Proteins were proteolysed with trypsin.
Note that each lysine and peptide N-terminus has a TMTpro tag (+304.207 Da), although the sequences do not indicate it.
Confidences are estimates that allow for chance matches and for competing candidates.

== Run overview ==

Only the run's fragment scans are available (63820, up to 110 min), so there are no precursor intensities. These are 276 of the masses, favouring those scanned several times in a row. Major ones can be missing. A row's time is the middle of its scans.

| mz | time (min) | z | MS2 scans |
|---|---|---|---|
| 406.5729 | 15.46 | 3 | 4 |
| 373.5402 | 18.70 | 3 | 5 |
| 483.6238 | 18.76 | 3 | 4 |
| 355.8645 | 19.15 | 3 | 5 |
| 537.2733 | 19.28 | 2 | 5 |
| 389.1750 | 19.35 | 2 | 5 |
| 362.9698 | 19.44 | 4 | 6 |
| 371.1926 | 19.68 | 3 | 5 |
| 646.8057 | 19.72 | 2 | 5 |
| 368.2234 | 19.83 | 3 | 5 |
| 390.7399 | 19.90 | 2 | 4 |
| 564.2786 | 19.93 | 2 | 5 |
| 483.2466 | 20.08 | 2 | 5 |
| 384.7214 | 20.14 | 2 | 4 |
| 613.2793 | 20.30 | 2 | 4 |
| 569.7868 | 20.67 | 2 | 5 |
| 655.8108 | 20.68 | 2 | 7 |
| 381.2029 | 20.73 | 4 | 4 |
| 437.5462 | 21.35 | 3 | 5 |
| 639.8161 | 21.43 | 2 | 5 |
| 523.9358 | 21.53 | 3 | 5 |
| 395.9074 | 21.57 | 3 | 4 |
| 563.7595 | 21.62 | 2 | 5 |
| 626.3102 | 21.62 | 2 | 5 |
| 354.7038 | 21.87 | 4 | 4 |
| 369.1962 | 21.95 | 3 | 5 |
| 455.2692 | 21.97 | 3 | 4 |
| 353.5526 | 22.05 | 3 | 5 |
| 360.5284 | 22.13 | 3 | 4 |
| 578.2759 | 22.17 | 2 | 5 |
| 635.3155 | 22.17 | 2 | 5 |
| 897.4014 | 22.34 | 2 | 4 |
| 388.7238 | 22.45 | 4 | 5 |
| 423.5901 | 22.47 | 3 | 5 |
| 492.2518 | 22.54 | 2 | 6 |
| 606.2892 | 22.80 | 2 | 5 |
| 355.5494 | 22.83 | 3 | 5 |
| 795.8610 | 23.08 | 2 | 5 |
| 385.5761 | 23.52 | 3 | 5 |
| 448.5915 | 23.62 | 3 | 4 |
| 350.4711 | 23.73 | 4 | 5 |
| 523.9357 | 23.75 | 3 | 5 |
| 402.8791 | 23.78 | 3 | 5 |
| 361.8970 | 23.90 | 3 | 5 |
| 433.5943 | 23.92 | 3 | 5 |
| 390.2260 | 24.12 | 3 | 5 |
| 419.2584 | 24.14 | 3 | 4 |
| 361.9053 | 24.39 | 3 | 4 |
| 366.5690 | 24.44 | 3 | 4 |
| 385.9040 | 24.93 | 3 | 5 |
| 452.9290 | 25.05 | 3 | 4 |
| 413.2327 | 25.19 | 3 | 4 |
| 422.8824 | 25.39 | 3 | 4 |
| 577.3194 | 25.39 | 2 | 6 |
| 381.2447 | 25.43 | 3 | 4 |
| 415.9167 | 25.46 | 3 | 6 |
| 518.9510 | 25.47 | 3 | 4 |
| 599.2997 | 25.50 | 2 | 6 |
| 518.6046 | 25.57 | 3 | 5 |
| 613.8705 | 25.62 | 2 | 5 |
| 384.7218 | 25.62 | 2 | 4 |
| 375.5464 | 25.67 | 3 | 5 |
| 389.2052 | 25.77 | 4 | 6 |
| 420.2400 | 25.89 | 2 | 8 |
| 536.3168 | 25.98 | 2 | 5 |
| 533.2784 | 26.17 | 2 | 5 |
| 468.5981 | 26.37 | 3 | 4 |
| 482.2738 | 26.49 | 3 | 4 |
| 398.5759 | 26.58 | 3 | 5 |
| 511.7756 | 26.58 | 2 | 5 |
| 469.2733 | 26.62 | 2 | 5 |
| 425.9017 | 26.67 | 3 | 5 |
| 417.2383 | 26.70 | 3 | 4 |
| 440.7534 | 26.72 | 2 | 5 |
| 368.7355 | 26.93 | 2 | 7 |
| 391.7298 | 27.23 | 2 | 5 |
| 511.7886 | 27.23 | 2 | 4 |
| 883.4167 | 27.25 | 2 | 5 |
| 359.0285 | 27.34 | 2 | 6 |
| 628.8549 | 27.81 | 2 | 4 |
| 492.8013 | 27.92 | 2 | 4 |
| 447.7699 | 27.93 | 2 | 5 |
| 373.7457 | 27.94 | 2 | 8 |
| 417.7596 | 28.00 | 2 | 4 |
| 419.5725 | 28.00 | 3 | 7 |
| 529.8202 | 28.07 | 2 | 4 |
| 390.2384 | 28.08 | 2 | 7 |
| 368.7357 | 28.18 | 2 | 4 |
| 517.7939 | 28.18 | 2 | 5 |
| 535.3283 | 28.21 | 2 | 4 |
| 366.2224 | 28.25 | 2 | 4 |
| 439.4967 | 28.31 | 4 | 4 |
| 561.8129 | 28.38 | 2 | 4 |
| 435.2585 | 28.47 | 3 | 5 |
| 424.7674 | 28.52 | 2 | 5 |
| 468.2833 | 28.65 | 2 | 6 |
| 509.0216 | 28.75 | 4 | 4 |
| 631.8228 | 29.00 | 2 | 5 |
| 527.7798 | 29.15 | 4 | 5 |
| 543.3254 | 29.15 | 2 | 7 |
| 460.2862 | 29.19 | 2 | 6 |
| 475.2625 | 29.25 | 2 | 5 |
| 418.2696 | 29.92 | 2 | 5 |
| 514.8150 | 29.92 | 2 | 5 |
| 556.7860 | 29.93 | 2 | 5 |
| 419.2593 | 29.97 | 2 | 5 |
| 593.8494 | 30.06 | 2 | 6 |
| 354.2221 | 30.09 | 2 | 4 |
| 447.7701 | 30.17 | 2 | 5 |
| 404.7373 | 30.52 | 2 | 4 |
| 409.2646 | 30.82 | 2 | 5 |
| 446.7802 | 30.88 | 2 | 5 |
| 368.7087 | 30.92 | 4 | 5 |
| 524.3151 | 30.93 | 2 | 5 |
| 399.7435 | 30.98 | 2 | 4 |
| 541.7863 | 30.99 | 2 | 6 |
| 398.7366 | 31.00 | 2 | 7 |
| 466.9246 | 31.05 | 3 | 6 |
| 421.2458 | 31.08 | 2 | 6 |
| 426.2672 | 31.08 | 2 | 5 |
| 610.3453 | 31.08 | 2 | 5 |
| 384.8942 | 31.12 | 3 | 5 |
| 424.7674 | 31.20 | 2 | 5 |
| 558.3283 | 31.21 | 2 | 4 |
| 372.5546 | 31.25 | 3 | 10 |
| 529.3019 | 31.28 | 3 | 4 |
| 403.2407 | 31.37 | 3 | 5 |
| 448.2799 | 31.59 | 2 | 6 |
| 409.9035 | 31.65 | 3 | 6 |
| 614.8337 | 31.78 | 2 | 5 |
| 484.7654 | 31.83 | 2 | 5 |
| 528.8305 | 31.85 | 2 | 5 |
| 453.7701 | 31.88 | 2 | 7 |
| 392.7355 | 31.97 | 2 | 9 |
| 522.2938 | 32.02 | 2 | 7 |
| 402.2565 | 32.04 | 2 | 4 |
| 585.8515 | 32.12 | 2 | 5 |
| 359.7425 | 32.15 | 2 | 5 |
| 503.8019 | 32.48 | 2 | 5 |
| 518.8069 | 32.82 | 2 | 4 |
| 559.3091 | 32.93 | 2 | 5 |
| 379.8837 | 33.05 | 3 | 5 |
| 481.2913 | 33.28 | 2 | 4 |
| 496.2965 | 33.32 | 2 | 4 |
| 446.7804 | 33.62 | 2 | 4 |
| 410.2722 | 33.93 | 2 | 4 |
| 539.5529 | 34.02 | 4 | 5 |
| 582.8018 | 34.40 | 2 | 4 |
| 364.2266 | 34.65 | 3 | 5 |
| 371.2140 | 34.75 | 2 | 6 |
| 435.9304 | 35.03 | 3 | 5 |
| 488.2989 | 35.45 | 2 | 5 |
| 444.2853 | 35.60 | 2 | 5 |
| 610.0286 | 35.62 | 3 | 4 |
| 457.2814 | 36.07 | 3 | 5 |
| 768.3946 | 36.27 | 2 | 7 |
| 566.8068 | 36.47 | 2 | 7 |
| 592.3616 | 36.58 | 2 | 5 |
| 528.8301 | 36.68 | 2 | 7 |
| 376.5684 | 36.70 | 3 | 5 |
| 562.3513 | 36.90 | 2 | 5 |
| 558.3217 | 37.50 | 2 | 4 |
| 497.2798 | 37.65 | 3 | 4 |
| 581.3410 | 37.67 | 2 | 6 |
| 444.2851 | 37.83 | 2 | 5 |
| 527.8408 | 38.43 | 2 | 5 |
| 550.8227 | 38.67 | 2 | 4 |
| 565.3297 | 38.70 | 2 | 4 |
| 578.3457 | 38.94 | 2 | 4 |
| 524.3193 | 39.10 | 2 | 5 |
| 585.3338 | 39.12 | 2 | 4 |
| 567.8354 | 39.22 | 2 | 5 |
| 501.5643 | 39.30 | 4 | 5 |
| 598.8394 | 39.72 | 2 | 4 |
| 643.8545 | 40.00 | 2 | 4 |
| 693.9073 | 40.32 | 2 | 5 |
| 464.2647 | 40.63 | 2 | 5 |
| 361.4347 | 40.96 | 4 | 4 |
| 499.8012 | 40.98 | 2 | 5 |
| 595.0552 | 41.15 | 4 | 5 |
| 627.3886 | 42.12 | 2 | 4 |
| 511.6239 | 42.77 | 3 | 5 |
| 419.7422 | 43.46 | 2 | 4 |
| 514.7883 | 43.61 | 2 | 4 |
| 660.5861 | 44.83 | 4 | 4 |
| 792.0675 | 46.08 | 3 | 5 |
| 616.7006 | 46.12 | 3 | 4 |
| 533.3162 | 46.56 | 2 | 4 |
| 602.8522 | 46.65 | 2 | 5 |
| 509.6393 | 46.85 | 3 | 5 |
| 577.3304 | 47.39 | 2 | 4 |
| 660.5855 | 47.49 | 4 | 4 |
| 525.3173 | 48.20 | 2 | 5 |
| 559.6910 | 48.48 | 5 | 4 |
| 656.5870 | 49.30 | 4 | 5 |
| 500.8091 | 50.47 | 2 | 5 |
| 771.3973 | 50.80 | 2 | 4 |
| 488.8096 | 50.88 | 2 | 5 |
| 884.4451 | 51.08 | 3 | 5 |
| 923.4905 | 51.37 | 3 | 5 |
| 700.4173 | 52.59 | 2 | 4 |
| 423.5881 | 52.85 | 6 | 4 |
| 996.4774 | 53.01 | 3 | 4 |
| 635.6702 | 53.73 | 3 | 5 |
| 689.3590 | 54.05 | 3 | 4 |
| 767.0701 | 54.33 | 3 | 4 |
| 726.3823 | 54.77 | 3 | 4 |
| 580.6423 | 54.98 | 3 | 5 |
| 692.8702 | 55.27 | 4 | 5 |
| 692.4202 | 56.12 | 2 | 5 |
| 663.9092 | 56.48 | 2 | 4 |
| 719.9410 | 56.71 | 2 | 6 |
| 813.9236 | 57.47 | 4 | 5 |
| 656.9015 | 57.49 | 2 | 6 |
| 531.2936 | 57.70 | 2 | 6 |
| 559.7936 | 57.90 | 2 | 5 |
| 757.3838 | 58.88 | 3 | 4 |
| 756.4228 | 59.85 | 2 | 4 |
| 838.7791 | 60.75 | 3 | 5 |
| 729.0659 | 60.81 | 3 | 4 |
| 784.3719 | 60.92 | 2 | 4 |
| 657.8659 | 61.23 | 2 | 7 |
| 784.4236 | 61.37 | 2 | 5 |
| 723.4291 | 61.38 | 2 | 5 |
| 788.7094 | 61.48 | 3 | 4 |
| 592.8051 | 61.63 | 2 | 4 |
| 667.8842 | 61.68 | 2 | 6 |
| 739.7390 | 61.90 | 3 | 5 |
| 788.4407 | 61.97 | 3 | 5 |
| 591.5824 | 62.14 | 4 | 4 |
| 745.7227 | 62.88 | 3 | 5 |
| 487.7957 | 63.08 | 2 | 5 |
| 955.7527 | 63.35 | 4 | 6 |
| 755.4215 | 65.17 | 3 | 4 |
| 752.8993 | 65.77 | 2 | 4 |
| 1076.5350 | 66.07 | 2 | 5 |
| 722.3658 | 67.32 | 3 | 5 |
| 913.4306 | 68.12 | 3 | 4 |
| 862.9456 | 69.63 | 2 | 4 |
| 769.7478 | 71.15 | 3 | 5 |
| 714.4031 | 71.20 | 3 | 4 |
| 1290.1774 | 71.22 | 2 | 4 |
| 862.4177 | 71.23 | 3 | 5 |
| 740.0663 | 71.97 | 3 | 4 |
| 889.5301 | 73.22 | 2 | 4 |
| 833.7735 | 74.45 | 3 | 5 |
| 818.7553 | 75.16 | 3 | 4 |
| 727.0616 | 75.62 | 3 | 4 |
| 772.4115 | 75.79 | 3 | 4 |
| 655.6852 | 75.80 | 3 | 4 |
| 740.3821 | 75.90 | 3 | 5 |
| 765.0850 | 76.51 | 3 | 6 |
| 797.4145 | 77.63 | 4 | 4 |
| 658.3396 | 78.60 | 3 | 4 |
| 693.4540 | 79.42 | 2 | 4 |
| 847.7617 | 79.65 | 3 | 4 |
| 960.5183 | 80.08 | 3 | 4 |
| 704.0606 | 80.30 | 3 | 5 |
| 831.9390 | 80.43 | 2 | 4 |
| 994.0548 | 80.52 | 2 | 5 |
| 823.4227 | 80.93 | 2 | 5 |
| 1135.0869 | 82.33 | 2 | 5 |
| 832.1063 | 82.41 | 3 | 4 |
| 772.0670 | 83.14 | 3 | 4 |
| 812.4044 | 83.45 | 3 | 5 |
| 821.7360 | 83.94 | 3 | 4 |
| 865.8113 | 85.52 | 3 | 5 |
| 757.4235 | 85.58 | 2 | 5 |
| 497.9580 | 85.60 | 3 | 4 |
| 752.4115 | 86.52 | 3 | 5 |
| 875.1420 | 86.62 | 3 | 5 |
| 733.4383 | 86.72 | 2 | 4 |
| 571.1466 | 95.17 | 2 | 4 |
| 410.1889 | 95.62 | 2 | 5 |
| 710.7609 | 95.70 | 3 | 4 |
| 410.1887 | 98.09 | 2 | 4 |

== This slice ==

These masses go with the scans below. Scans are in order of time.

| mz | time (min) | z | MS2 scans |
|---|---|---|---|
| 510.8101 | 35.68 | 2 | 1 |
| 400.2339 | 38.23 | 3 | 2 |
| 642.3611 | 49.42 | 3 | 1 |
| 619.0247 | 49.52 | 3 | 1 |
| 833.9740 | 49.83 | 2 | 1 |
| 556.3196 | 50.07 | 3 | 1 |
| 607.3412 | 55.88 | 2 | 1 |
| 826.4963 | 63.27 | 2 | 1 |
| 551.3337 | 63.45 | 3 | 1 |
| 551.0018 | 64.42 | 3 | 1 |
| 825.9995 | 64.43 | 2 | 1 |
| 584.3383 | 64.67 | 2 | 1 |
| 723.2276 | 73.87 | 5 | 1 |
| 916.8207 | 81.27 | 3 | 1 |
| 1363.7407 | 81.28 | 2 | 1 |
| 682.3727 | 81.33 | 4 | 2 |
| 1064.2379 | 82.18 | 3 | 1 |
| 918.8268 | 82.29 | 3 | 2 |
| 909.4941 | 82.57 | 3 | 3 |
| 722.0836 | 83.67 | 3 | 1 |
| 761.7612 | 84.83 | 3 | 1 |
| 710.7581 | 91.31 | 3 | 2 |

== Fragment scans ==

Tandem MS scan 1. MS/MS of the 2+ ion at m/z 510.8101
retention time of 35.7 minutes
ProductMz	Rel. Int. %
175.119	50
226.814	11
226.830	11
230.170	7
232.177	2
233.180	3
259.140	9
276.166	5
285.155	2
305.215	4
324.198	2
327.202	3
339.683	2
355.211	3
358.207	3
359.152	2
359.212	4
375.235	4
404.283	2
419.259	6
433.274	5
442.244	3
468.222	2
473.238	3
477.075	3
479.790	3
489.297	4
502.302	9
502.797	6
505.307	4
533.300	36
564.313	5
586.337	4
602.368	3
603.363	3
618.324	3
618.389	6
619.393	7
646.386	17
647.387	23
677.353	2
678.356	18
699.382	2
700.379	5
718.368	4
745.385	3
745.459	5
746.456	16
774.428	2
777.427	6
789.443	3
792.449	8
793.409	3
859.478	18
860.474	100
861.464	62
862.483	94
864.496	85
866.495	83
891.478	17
Peptide: no confident match

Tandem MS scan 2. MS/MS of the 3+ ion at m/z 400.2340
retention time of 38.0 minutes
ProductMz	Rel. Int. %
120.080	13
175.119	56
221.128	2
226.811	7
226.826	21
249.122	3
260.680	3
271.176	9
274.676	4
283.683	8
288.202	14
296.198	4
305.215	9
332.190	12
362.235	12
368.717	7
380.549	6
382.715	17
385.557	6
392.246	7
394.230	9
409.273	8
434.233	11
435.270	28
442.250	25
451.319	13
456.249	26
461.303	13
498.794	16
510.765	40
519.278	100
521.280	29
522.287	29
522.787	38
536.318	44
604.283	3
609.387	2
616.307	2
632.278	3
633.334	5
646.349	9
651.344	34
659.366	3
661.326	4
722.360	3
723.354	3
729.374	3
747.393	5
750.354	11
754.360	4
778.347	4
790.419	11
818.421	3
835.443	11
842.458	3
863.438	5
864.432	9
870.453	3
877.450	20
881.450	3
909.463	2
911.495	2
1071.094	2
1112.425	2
Peptide: SRDTFIR [high]
Explained peaks:
175.119	y1 +R
288.202	y2 +I
435.270	y3 +F
536.318	y4 +T
651.344	y5 +D
392.246	b1 +S
274.676	b2^2 +R
332.190	b3^2 +D
382.715	b4^2 +T
911.495	b5 +F
456.249	b5^2
271.176	y2-NH3
633.334	y5-H2O
790.419	y6-NH3
646.349	b3-NH3
747.393	b4-NH3
394.230	prec-H2O^3
120.080	immonium F
305.215	whole tag

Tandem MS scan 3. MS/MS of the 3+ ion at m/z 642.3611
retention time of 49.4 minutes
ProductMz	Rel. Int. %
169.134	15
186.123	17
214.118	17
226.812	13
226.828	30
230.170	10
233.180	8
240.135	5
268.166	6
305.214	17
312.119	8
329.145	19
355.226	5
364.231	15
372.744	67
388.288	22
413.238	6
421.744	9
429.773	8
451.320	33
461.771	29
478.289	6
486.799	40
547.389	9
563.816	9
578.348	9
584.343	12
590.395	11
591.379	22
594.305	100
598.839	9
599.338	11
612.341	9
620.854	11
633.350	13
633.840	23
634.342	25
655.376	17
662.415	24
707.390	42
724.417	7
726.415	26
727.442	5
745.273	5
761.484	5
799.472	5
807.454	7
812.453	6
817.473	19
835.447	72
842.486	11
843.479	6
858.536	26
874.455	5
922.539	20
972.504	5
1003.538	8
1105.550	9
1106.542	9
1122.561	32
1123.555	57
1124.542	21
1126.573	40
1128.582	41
Peptide: SSDIQPAPVAGM(ox)K [high]
Explained peaks:
451.320	y1 +K
655.376	y3 +GM(ox)
726.415	y4 +A
922.539	y6 +PV
461.771	y6^2
594.305	b3 +SSD
707.390	b4 +I
835.447	b5 +Q
1003.538	b7 +PA
591.379	y3-CH4SO
662.415	y4-CH4SO
761.484	y5-CH4SO
858.536	y6-CH4SO
429.773	y6-CH4SO^2
807.454	a5
268.166	int APV
305.214	whole tag

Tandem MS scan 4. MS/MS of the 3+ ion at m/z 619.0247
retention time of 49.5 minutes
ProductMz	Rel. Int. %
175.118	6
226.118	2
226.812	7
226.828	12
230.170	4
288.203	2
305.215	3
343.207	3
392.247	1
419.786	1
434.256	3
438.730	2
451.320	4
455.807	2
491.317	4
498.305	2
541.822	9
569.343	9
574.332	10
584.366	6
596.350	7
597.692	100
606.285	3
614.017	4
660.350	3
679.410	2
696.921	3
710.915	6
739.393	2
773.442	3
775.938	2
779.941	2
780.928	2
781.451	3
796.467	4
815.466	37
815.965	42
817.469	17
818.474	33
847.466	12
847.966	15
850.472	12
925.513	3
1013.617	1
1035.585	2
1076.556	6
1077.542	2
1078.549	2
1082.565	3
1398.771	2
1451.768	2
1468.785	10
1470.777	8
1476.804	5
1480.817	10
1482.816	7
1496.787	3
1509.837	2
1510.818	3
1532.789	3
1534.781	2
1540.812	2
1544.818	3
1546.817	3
Peptide: EKESLPQM(ox)LR [fairly high]
Explained peaks:
175.118	y1 +R
288.203	y2 +L
660.350	y5 +PQM(ox)
773.442	y6 +L
434.256	b1 +E
498.305	b3^2 +KE
541.822	b4^2 +S
710.915	b7^2 +LPQ
596.350	y5-CH4SO
796.467	y7-CH4SO
925.513	y8-CH4SO
597.692	prec-CH4SO^3
305.215	whole tag

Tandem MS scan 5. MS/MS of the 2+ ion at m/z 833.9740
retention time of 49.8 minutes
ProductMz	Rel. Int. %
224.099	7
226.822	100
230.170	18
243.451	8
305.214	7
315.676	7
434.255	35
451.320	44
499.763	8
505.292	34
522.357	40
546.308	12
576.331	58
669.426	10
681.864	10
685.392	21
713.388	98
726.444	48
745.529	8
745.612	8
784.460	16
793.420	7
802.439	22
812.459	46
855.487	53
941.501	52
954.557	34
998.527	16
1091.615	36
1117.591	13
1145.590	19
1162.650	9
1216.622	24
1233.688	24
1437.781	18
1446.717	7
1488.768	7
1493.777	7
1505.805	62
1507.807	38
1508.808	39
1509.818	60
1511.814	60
Peptide: EAAHVEGFAK [high]
Explained peaks:
451.320	y1 +K
522.357	y2 +A
669.426	y3 +F
726.444	y4 +G
855.487	y5 +E
954.557	y6 +V
1091.615	y7 +H
546.308	y7^2
1162.650	y8 +A
1233.688	y9 +A
434.255	b1 +E
505.292	b2 +A
576.331	b3 +A
713.388	b4 +H
812.459	b5 +V
941.501	b6 +E
998.527	b7 +G
499.763	b7^2
1145.590	b8 +F
1216.622	b9 +A
685.392	a4
784.460	a5
1117.591	a8
305.214	whole tag

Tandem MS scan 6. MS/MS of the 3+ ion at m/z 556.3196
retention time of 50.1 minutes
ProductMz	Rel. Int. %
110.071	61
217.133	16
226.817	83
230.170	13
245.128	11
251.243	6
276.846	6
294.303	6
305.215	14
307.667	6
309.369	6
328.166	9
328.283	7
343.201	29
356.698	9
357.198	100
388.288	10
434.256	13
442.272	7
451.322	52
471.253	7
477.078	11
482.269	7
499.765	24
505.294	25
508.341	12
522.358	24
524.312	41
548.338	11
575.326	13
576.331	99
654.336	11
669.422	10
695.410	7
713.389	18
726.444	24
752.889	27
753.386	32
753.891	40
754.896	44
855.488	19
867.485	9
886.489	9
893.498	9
Same neutral mass as scan 5, at another charge and at about the same time. The peaks in common include scan 5's b3, b4, b7^2, y1, y2, y3, y4 and y5.
Peptide: EAAHVEGFAK [high]
Explained peaks:
451.322	y1 +K
522.358	y2 +A
669.422	y3 +F
726.444	y4 +G
855.488	y5 +E
434.256	b1 +E
505.294	b2 +A
576.331	b3 +A
713.389	b4 +H
357.198	b4^2
471.253	b6^2 +VE
499.765	b7^2 +G
548.338	a3
110.071	immonium H
305.215	whole tag

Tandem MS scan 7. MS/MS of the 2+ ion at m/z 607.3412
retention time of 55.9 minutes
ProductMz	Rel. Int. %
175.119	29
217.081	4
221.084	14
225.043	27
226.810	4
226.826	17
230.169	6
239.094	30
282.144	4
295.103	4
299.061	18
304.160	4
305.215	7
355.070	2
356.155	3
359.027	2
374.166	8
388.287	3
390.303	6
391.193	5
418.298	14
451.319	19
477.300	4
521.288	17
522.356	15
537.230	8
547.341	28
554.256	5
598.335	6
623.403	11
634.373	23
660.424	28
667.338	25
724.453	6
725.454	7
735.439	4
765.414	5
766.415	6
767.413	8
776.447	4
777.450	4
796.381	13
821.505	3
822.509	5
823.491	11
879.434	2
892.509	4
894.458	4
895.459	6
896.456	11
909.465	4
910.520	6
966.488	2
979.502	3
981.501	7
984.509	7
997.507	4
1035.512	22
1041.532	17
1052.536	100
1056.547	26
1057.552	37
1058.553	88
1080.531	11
Peptide: IEIYSER [high]
Explained peaks:
175.119	y1 +R
304.160	y2 +E
391.193	y3 +S
554.256	y4 +Y
667.338	y5 +I
796.381	y6 +E
418.298	b1 +I
547.341	b2 +E
660.424	b3 +I
823.491	b4 +Y
910.520	b5 +S
374.166	y3-NH3
537.230	y4-NH3
892.509	b5-H2O
390.303	a1
598.335	prec-H2O^2
305.215	whole tag

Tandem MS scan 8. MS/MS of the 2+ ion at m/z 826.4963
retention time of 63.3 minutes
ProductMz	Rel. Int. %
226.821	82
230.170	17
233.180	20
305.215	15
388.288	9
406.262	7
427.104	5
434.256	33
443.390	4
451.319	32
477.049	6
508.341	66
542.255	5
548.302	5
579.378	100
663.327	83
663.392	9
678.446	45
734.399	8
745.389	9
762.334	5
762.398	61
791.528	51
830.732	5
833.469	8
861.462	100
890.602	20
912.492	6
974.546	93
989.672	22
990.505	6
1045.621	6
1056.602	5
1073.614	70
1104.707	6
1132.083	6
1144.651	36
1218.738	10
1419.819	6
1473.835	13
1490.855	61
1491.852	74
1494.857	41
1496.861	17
Peptide: ENDVVLVAGK [high]
Explained peaks:
451.319	y1 +K
508.341	y2 +G
579.378	y3 +A
678.446	y4 +V
791.528	y5 +L
890.602	y6 +V
989.672	y7 +V
1218.738	y9 +ND
434.256	b1 +E
548.302	b2 +N
663.327	b3 +D
762.398	b4 +V
861.462	b5 +V
974.546	b6 +L
1073.614	b7 +V
1144.651	b8 +A
406.262	a1
734.399	a4
833.469	a5
1045.621	a7
305.215	whole tag

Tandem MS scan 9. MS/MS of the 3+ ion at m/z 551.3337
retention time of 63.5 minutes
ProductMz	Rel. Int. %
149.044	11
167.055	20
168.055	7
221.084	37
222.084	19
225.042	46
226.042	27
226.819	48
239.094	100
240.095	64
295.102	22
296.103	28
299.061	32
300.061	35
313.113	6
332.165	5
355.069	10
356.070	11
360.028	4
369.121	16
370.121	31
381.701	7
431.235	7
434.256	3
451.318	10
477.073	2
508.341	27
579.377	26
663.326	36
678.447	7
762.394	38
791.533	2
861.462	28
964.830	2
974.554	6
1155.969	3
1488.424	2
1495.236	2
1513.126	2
Same neutral mass as scan 8, in a different charge state and at about the same time. Recurring here: that scan's b4, b5, b6, y1, y2, y3, y4 and y5.
Peptide: ENDVVLVAGK [high]
Explained peaks:
451.318	y1 +K
508.341	y2 +G
579.377	y3 +A
678.447	y4 +V
791.533	y5 +L
434.256	b1 +E
663.326	b3 +ND
762.394	b4 +V
861.462	b5 +V
974.554	b6 +L

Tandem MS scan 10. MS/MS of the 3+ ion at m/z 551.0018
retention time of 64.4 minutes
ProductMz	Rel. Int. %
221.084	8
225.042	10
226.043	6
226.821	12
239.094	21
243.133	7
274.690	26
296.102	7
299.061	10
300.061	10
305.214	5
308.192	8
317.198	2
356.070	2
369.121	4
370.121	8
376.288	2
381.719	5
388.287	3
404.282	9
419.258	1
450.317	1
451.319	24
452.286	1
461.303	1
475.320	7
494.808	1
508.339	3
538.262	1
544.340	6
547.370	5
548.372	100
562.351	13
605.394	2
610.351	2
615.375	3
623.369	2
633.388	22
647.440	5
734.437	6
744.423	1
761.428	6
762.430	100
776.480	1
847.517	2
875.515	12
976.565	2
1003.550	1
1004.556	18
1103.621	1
Peptide: VASAEIEVPK [high]
Explained peaks:
451.319	y1 +K
548.372	y2 +P
274.690	y2^2
647.440	y3 +V
776.480	y4 +E
404.282	b1 +V
475.320	b2 +A
562.351	b3 +S
633.388	b4 +A
762.430	b5 +E
875.515	b6 +I
1004.556	b7 +E
1103.621	b8 +V
544.340	b3-H2O
615.375	b4-H2O
744.423	b5-H2O
376.288	a1
605.394	a4
734.437	a5
847.517	a6
976.565	a7
243.133	int EI
305.214	whole tag

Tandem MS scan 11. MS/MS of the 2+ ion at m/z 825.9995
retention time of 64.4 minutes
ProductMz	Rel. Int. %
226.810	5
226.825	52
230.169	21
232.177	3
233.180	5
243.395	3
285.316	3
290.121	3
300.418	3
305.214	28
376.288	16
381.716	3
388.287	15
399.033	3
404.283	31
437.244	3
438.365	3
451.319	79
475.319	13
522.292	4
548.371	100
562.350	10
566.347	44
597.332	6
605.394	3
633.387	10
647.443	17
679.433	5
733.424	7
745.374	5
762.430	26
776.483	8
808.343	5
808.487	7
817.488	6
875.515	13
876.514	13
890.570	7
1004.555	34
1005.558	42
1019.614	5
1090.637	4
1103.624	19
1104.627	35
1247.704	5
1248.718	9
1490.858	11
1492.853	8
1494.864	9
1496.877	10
Same neutral mass as scan 10, at another charge and at about the same time. Recurring here: that scan's b5, b6, b7, b8, y1, y2, y3 and y4.
Peptide: VASAEIEVPK [high]
Explained peaks:
451.319	y1 +K
548.371	y2 +P
647.443	y3 +V
776.483	y4 +E
1247.704	y9
404.283	b1 +V
475.319	b2 +A
562.350	b3 +S
633.387	b4 +A
762.430	b5 +E
875.515	b6 +I
1004.555	b7 +E
1103.624	b8 +V
376.288	a1
605.394	a4
817.488	prec-NH3^2
305.214	whole tag
876.514	b6 13C
1005.558	b7 13C

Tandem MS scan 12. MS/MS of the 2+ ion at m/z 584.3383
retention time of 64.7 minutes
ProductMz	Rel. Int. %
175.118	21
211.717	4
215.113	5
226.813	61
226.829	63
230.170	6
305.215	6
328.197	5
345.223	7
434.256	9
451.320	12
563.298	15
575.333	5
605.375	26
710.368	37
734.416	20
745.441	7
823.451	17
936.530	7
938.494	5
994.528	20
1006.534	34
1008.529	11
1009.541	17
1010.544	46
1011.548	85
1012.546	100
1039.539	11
Peptide: EEFILGR [high]
Explained peaks:
175.118	y1 +R
345.223	y3 +LG
605.375	y5 +FI
734.416	y6 +E
434.256	b1 +E
563.298	b2 +E
710.368	b3 +F
823.451	b4 +I
936.530	b5 +L
215.113	y2-NH3
328.197	y3-NH3
575.333	prec-H2O^2
305.215	whole tag

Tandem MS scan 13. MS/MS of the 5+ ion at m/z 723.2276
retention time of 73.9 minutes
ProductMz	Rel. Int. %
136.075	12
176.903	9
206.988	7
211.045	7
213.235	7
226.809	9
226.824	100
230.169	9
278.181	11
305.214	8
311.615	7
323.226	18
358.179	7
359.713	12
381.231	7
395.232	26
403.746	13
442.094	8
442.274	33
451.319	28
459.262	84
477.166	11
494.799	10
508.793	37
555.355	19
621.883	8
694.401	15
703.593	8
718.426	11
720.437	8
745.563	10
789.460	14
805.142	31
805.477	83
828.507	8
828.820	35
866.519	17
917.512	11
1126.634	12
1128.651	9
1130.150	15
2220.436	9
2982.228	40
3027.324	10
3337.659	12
Peptide: no peptide assigned

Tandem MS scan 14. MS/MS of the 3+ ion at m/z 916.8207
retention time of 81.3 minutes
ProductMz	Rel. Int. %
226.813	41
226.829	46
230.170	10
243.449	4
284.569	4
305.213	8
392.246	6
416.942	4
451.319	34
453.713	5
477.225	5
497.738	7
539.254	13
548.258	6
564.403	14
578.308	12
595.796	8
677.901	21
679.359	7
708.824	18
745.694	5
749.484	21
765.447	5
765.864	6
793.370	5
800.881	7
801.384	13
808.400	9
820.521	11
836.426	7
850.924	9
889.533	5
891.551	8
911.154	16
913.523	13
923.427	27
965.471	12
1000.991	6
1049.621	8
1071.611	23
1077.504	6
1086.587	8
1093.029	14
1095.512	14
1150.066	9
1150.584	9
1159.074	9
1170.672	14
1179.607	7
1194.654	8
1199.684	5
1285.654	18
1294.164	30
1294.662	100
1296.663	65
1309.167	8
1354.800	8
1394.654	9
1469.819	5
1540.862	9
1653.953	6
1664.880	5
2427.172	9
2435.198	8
Peptide: none found

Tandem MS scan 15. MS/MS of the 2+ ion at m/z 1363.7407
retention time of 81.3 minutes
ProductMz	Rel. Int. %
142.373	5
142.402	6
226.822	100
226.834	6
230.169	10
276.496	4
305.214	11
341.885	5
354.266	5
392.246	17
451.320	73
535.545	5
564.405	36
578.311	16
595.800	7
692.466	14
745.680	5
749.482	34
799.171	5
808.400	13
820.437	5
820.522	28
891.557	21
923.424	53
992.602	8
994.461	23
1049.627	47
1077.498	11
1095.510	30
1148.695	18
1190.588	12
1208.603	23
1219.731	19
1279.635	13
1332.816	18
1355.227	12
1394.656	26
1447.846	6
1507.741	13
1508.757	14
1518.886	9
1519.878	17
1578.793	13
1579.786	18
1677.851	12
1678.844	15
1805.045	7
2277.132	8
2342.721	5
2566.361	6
Peptide: SGETEDATIADLAVGTAAGQIK [high]
Explained peaks:
451.320	y1 +K
564.405	y2 +I
692.466	y3 +Q
749.482	y4 +G
820.522	y5 +A
891.557	y6 +A
992.602	y7 +T
1049.627	y8 +G
1148.695	y9 +V
1219.731	y10 +A
1332.816	y11 +L
1447.846	y12 +D
1518.886	y13 +A
392.246	b1 +S
578.311	b3 +GE
808.400	b5 +TE
923.424	b6 +D
994.461	b7 +A
1095.510	b8 +T
1208.603	b9 +I
1279.635	b10 +A
1394.656	b11 +D
1507.741	b12 +L
1578.793	b13 +A
1677.851	b14 +V
1077.498	b8-H2O
1190.588	b9-H2O
1355.227	prec-NH3^2
305.214	whole tag
1579.786	b13 13C
1678.844	b14 13C

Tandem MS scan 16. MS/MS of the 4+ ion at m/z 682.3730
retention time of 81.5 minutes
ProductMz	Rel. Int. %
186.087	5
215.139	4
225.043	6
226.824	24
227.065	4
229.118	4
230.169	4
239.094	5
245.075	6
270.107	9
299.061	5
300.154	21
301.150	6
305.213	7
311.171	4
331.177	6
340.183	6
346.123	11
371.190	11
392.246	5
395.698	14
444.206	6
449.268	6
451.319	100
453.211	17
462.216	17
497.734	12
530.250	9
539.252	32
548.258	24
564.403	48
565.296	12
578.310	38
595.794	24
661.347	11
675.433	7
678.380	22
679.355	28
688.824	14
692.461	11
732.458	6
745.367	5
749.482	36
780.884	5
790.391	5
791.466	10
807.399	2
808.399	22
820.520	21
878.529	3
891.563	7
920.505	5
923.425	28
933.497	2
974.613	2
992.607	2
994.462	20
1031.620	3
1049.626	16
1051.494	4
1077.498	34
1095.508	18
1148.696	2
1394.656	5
The same neutral mass as scan 15, at another charge and at about the same time. Recurring here: scan 15's y2, y3, y4, y5, y6, y7, y8 and y9.
Peptide: SGETEDATIADLAVGTAAGQIK [high]
Explained peaks:
451.319	y1 +K
564.403	y2 +I
692.461	y3 +Q
749.482	y4 +G
820.520	y5 +A
891.563	y6 +A
992.607	y7 +T
1049.626	y8 +G
1148.696	y9 +V
392.246	b1 +S
449.268	b2 +G
578.310	b3 +E
679.355	b4 +T
808.399	b5 +E
923.425	b6 +D
994.462	b7 +A
1095.508	b8 +T
1394.656	b11 +IAD
675.433	y3-NH3
732.458	y4-NH3
1031.620	y8-H2O
661.347	b4-H2O
790.391	b5-H2O
1077.498	b8-H2O
186.087	int GQ
215.139	int TI
227.065	int ED-H2O
229.118	int DL
245.075	int ED
300.154	int IAD
301.150	int GTAA
346.123	int TED
371.190	int ADLA
305.213	whole tag

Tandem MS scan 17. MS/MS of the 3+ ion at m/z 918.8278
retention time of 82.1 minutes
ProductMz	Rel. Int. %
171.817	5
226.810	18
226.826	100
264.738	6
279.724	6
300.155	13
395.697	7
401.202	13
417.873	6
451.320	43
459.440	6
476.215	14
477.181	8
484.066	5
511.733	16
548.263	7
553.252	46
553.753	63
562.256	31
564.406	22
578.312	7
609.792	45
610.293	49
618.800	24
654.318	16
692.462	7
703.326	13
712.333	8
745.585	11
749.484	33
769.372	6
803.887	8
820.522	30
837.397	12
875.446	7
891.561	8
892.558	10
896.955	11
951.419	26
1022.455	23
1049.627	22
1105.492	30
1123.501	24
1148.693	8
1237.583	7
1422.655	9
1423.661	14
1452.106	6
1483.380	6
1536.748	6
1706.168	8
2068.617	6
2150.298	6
Against scan 15, the neutral mass is about 27.99 Da heavier. Recurring here: that scan's y1, y2, y3, y4, y5, y6, y8 and y9. Shifted by that mass: that scan's b6 to 951.419, b7 to 1022.455, b8 to 1123.501, b11 to 1422.655.
Peptide: SGET(fo)EDATIADLAVGTAAGQIK [medium]
Explained peaks:
451.320	y1 +K
564.406	y2 +I
692.462	y3 +Q
749.484	y4 +G
820.522	y5 +A
891.561	y6 +A
1049.627	y8 +GT
1148.693	y9 +V
578.312	b3 +SGE
951.419	b6 +T(fo)ED
1022.455	b7 +A
1123.501	b8 +T
1422.655	b11 +IAD
1105.492	b8-H2O
300.155	int IAD
401.202	int DATI
1423.661	b11 13C

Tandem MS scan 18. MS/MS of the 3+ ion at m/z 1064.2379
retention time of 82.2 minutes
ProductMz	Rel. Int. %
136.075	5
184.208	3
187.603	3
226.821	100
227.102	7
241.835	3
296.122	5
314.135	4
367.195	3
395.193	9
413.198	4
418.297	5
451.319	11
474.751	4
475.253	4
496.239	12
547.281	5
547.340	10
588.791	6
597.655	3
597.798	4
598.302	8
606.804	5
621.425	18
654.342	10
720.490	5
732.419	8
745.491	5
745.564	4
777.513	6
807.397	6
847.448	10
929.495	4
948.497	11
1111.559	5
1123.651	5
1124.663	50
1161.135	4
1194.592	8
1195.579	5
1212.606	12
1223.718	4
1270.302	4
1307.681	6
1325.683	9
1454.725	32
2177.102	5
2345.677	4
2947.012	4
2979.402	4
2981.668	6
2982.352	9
Peptide: IEGQDTYTIEPESVTVPSYGVGLK [high]
Explained peaks:
451.319	y1 +K
621.425	y3 +GL
720.490	y4 +V
777.513	y5 +G
1124.663	y8 +PSY
1223.718	y9 +V
418.297	b1 +I
547.340	b2 +E
732.419	b4 +GQ
847.448	b5 +D
948.497	b6 +T
1111.559	b7 +Y
1212.606	b8 +T
1325.683	b9 +I
1454.725	b10 +E
1194.592	b8-H2O
1195.579	b8-NH3
1307.681	b9-H2O
227.102	int EP
296.122	int PES-H2O
314.135	int PES
136.075	immonium Y

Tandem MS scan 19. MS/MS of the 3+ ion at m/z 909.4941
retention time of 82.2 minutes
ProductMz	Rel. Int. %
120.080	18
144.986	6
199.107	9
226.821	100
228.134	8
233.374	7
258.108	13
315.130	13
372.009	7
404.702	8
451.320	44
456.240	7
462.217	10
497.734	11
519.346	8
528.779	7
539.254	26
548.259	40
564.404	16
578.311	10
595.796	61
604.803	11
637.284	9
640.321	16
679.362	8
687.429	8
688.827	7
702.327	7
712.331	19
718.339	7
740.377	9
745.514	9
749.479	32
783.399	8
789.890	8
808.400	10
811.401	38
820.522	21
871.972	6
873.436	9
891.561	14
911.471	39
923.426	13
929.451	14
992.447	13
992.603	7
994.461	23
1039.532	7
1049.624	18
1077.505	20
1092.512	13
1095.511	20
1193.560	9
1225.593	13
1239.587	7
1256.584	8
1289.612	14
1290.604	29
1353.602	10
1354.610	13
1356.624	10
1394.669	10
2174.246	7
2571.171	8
The same neutral mass as scan 16, in a different charge state. Recurring here: scan 16's b11, y1, y2, y4, y5, y6, y7 and y8.
Peptide: SGETEDATIADLAVGTAAGQIK [high]
Explained peaks:
451.320	y1 +K
564.404	y2 +I
749.479	y4 +GQ
820.522	y5 +A
891.561	y6 +A
992.603	y7 +T
1049.624	y8 +G
578.311	b3 +SGE
679.362	b4 +T
808.400	b5 +E
923.426	b6 +D
994.461	b7 +A
1095.511	b8 +T
1394.669	b11 +IAD
1077.505	b8-H2O
228.134	int AVG

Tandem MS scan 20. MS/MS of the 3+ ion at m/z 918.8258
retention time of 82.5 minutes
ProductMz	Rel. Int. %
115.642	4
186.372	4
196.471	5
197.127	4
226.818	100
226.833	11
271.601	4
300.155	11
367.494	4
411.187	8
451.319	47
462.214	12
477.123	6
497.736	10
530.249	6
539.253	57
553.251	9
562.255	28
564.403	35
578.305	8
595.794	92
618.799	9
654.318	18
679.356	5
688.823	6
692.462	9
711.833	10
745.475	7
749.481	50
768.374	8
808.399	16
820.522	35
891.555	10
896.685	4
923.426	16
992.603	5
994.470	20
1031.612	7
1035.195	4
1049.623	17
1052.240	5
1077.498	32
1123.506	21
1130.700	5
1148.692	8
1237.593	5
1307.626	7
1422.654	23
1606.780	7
Compared with scan 15, the neutral mass is about 27.99 Da heavier. The peaks in common include scan 15's y2, y3, y4, y5, y6, y7, y8 and y9. Moved by the same mass: that scan's b8 to 1123.506, b10 to 1307.626, b11 to 1422.654, b13 to 1606.780.
Peptide: SGETEDAT(fo)IADLAVGTAAGQIK [fairly high]
Explained peaks:
451.319	y1 +K
564.403	y2 +I
692.462	y3 +Q
749.481	y4 +G
820.522	y5 +A
891.555	y6 +A
992.603	y7 +T
1049.623	y8 +G
1148.692	y9 +V
578.305	b3 +SGE
679.356	b4 +T
808.399	b5 +E
923.426	b6 +D
994.470	b7 +A
1123.506	b8 +T(fo)
1307.626	b10 +IA
1422.654	b11 +D
1606.780	b13 +LA
1031.612	y8-H2O
300.155	int IAD

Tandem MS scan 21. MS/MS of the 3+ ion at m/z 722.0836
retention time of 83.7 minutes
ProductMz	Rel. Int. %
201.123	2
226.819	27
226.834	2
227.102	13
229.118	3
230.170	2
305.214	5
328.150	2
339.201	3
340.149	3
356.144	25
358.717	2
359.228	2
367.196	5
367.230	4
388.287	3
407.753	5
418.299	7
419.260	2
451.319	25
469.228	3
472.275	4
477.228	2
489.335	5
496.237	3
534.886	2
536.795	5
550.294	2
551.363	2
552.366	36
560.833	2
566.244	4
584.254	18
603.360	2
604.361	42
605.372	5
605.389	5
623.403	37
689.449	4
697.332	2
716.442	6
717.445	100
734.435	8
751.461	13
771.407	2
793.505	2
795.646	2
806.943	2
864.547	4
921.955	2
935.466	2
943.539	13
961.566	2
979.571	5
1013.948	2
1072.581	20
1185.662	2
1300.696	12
Peptide: IADLPEEIDLQATK [high]
Explained peaks:
451.319	y1 +K
552.366	y2 +T
623.403	y3 +A
751.461	y4 +Q
864.547	y5 +L
979.571	y6 +D
418.299	b1 +I
489.335	b2 +A
604.361	b3 +D
717.445	b4 +L
943.539	b6 +PE
1072.581	b7 +E
1185.662	b8 +I
1300.696	b9 +D
605.389	y3-H2O
734.435	y4-NH3
367.230	y4-H2O^2
961.566	y6-H2O
689.449	a4
201.123	int DL-CO
227.102	int PE
229.118	int DL
356.144	int PEE
469.228	int LPEE
584.254	int PEEID
305.214	whole tag

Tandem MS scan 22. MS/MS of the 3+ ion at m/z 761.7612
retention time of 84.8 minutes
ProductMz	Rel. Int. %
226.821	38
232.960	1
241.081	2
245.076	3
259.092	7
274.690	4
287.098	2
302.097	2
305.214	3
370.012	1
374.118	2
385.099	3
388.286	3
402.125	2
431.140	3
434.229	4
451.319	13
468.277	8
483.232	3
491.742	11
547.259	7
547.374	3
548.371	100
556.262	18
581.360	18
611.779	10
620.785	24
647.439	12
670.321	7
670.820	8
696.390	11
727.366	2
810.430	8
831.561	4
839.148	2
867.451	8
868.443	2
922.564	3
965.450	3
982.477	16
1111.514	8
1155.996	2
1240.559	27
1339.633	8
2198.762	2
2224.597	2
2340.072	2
Peptide: YIDNGDEEVLALVPK [high]
Explained peaks:
451.319	y1 +K
548.371	y2 +P
274.690	y2^2
647.439	y3 +V
831.561	y5 +AL
468.277	b1 +Y
581.360	b2 +I
696.390	b3 +D
810.430	b4 +N
867.451	b5 +G
982.477	b6 +D
1111.514	b7 +E
1240.559	b8 +E
1339.633	b9 +V
965.450	b6-NH3
241.081	int EE-H2O
245.076	int DE
259.092	int EE
287.098	int DNG
302.097	int GDE
374.118	int DEE
402.125	int DNGD
431.140	int GDEE
305.214	whole tag

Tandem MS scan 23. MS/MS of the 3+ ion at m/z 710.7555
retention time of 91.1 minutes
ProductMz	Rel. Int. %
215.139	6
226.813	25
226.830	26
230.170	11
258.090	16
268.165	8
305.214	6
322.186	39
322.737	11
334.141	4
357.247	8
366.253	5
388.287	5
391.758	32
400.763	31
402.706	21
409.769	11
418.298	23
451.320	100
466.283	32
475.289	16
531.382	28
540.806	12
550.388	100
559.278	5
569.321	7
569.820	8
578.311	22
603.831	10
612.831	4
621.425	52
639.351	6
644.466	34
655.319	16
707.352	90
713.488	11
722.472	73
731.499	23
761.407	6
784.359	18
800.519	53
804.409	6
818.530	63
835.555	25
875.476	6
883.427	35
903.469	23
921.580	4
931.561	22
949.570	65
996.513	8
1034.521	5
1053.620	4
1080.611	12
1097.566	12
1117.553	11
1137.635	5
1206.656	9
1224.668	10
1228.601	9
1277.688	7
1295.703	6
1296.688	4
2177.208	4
Peptide: ILLSSMMGSAITAVK [high]
Explained peaks:
451.320	y1 +K
550.388	y2 +V
621.425	y3 +A
722.472	y4 +T
835.555	y5 +I
418.298	b1 +I
531.382	b2 +L
644.466	b3 +L
731.499	b4 +S
818.530	b5 +S
949.570	b6 +M
1080.611	b7 +M
1137.635	b8 +G
1224.668	b9 +S
1295.703	b10 +A
409.769	y5-NH3^2
713.488	b4-H2O
800.519	b5-H2O
931.561	b6-H2O
1206.656	b9-H2O
1277.688	b10-H2O
921.580	a6
215.139	int IT
305.214	whole tag

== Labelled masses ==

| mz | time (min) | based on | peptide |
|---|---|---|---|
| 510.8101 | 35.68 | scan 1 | unassigned |
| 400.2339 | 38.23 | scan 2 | SRDTFIR |
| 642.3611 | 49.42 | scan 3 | SSDIQPAPVAGM(ox)K |
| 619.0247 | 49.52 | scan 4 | EKESLPQM(ox)LR |
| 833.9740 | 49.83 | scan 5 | EAAHVEGFAK |
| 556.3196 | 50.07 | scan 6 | EAAHVEGFAK |
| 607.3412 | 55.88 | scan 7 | IEIYSER |
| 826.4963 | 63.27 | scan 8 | ENDVVLVAGK |
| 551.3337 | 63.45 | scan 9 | ENDVVLVAGK |
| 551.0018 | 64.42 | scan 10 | VASAEIEVPK |
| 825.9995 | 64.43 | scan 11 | VASAEIEVPK |
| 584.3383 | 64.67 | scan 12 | EEFILGR |
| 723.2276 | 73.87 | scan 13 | unassigned |
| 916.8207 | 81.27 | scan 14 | unassigned |
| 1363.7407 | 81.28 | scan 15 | SGETEDATIADLAVGTAAGQIK |
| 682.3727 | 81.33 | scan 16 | SGETEDATIADLAVGTAAGQIK |
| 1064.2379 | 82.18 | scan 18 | IEGQDTYTIEPESVTVPSYGVGLK |
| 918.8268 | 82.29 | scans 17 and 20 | SGETEDAT(fo)IADLAVGTAAGQIK |
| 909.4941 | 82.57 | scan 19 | SGETEDATIADLAVGTAAGQIK |
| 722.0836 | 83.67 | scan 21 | IADLPEEIDLQATK |
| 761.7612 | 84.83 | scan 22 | YIDNGDEEVLALVPK |
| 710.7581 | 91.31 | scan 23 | ILLSSMMGSAITAVK |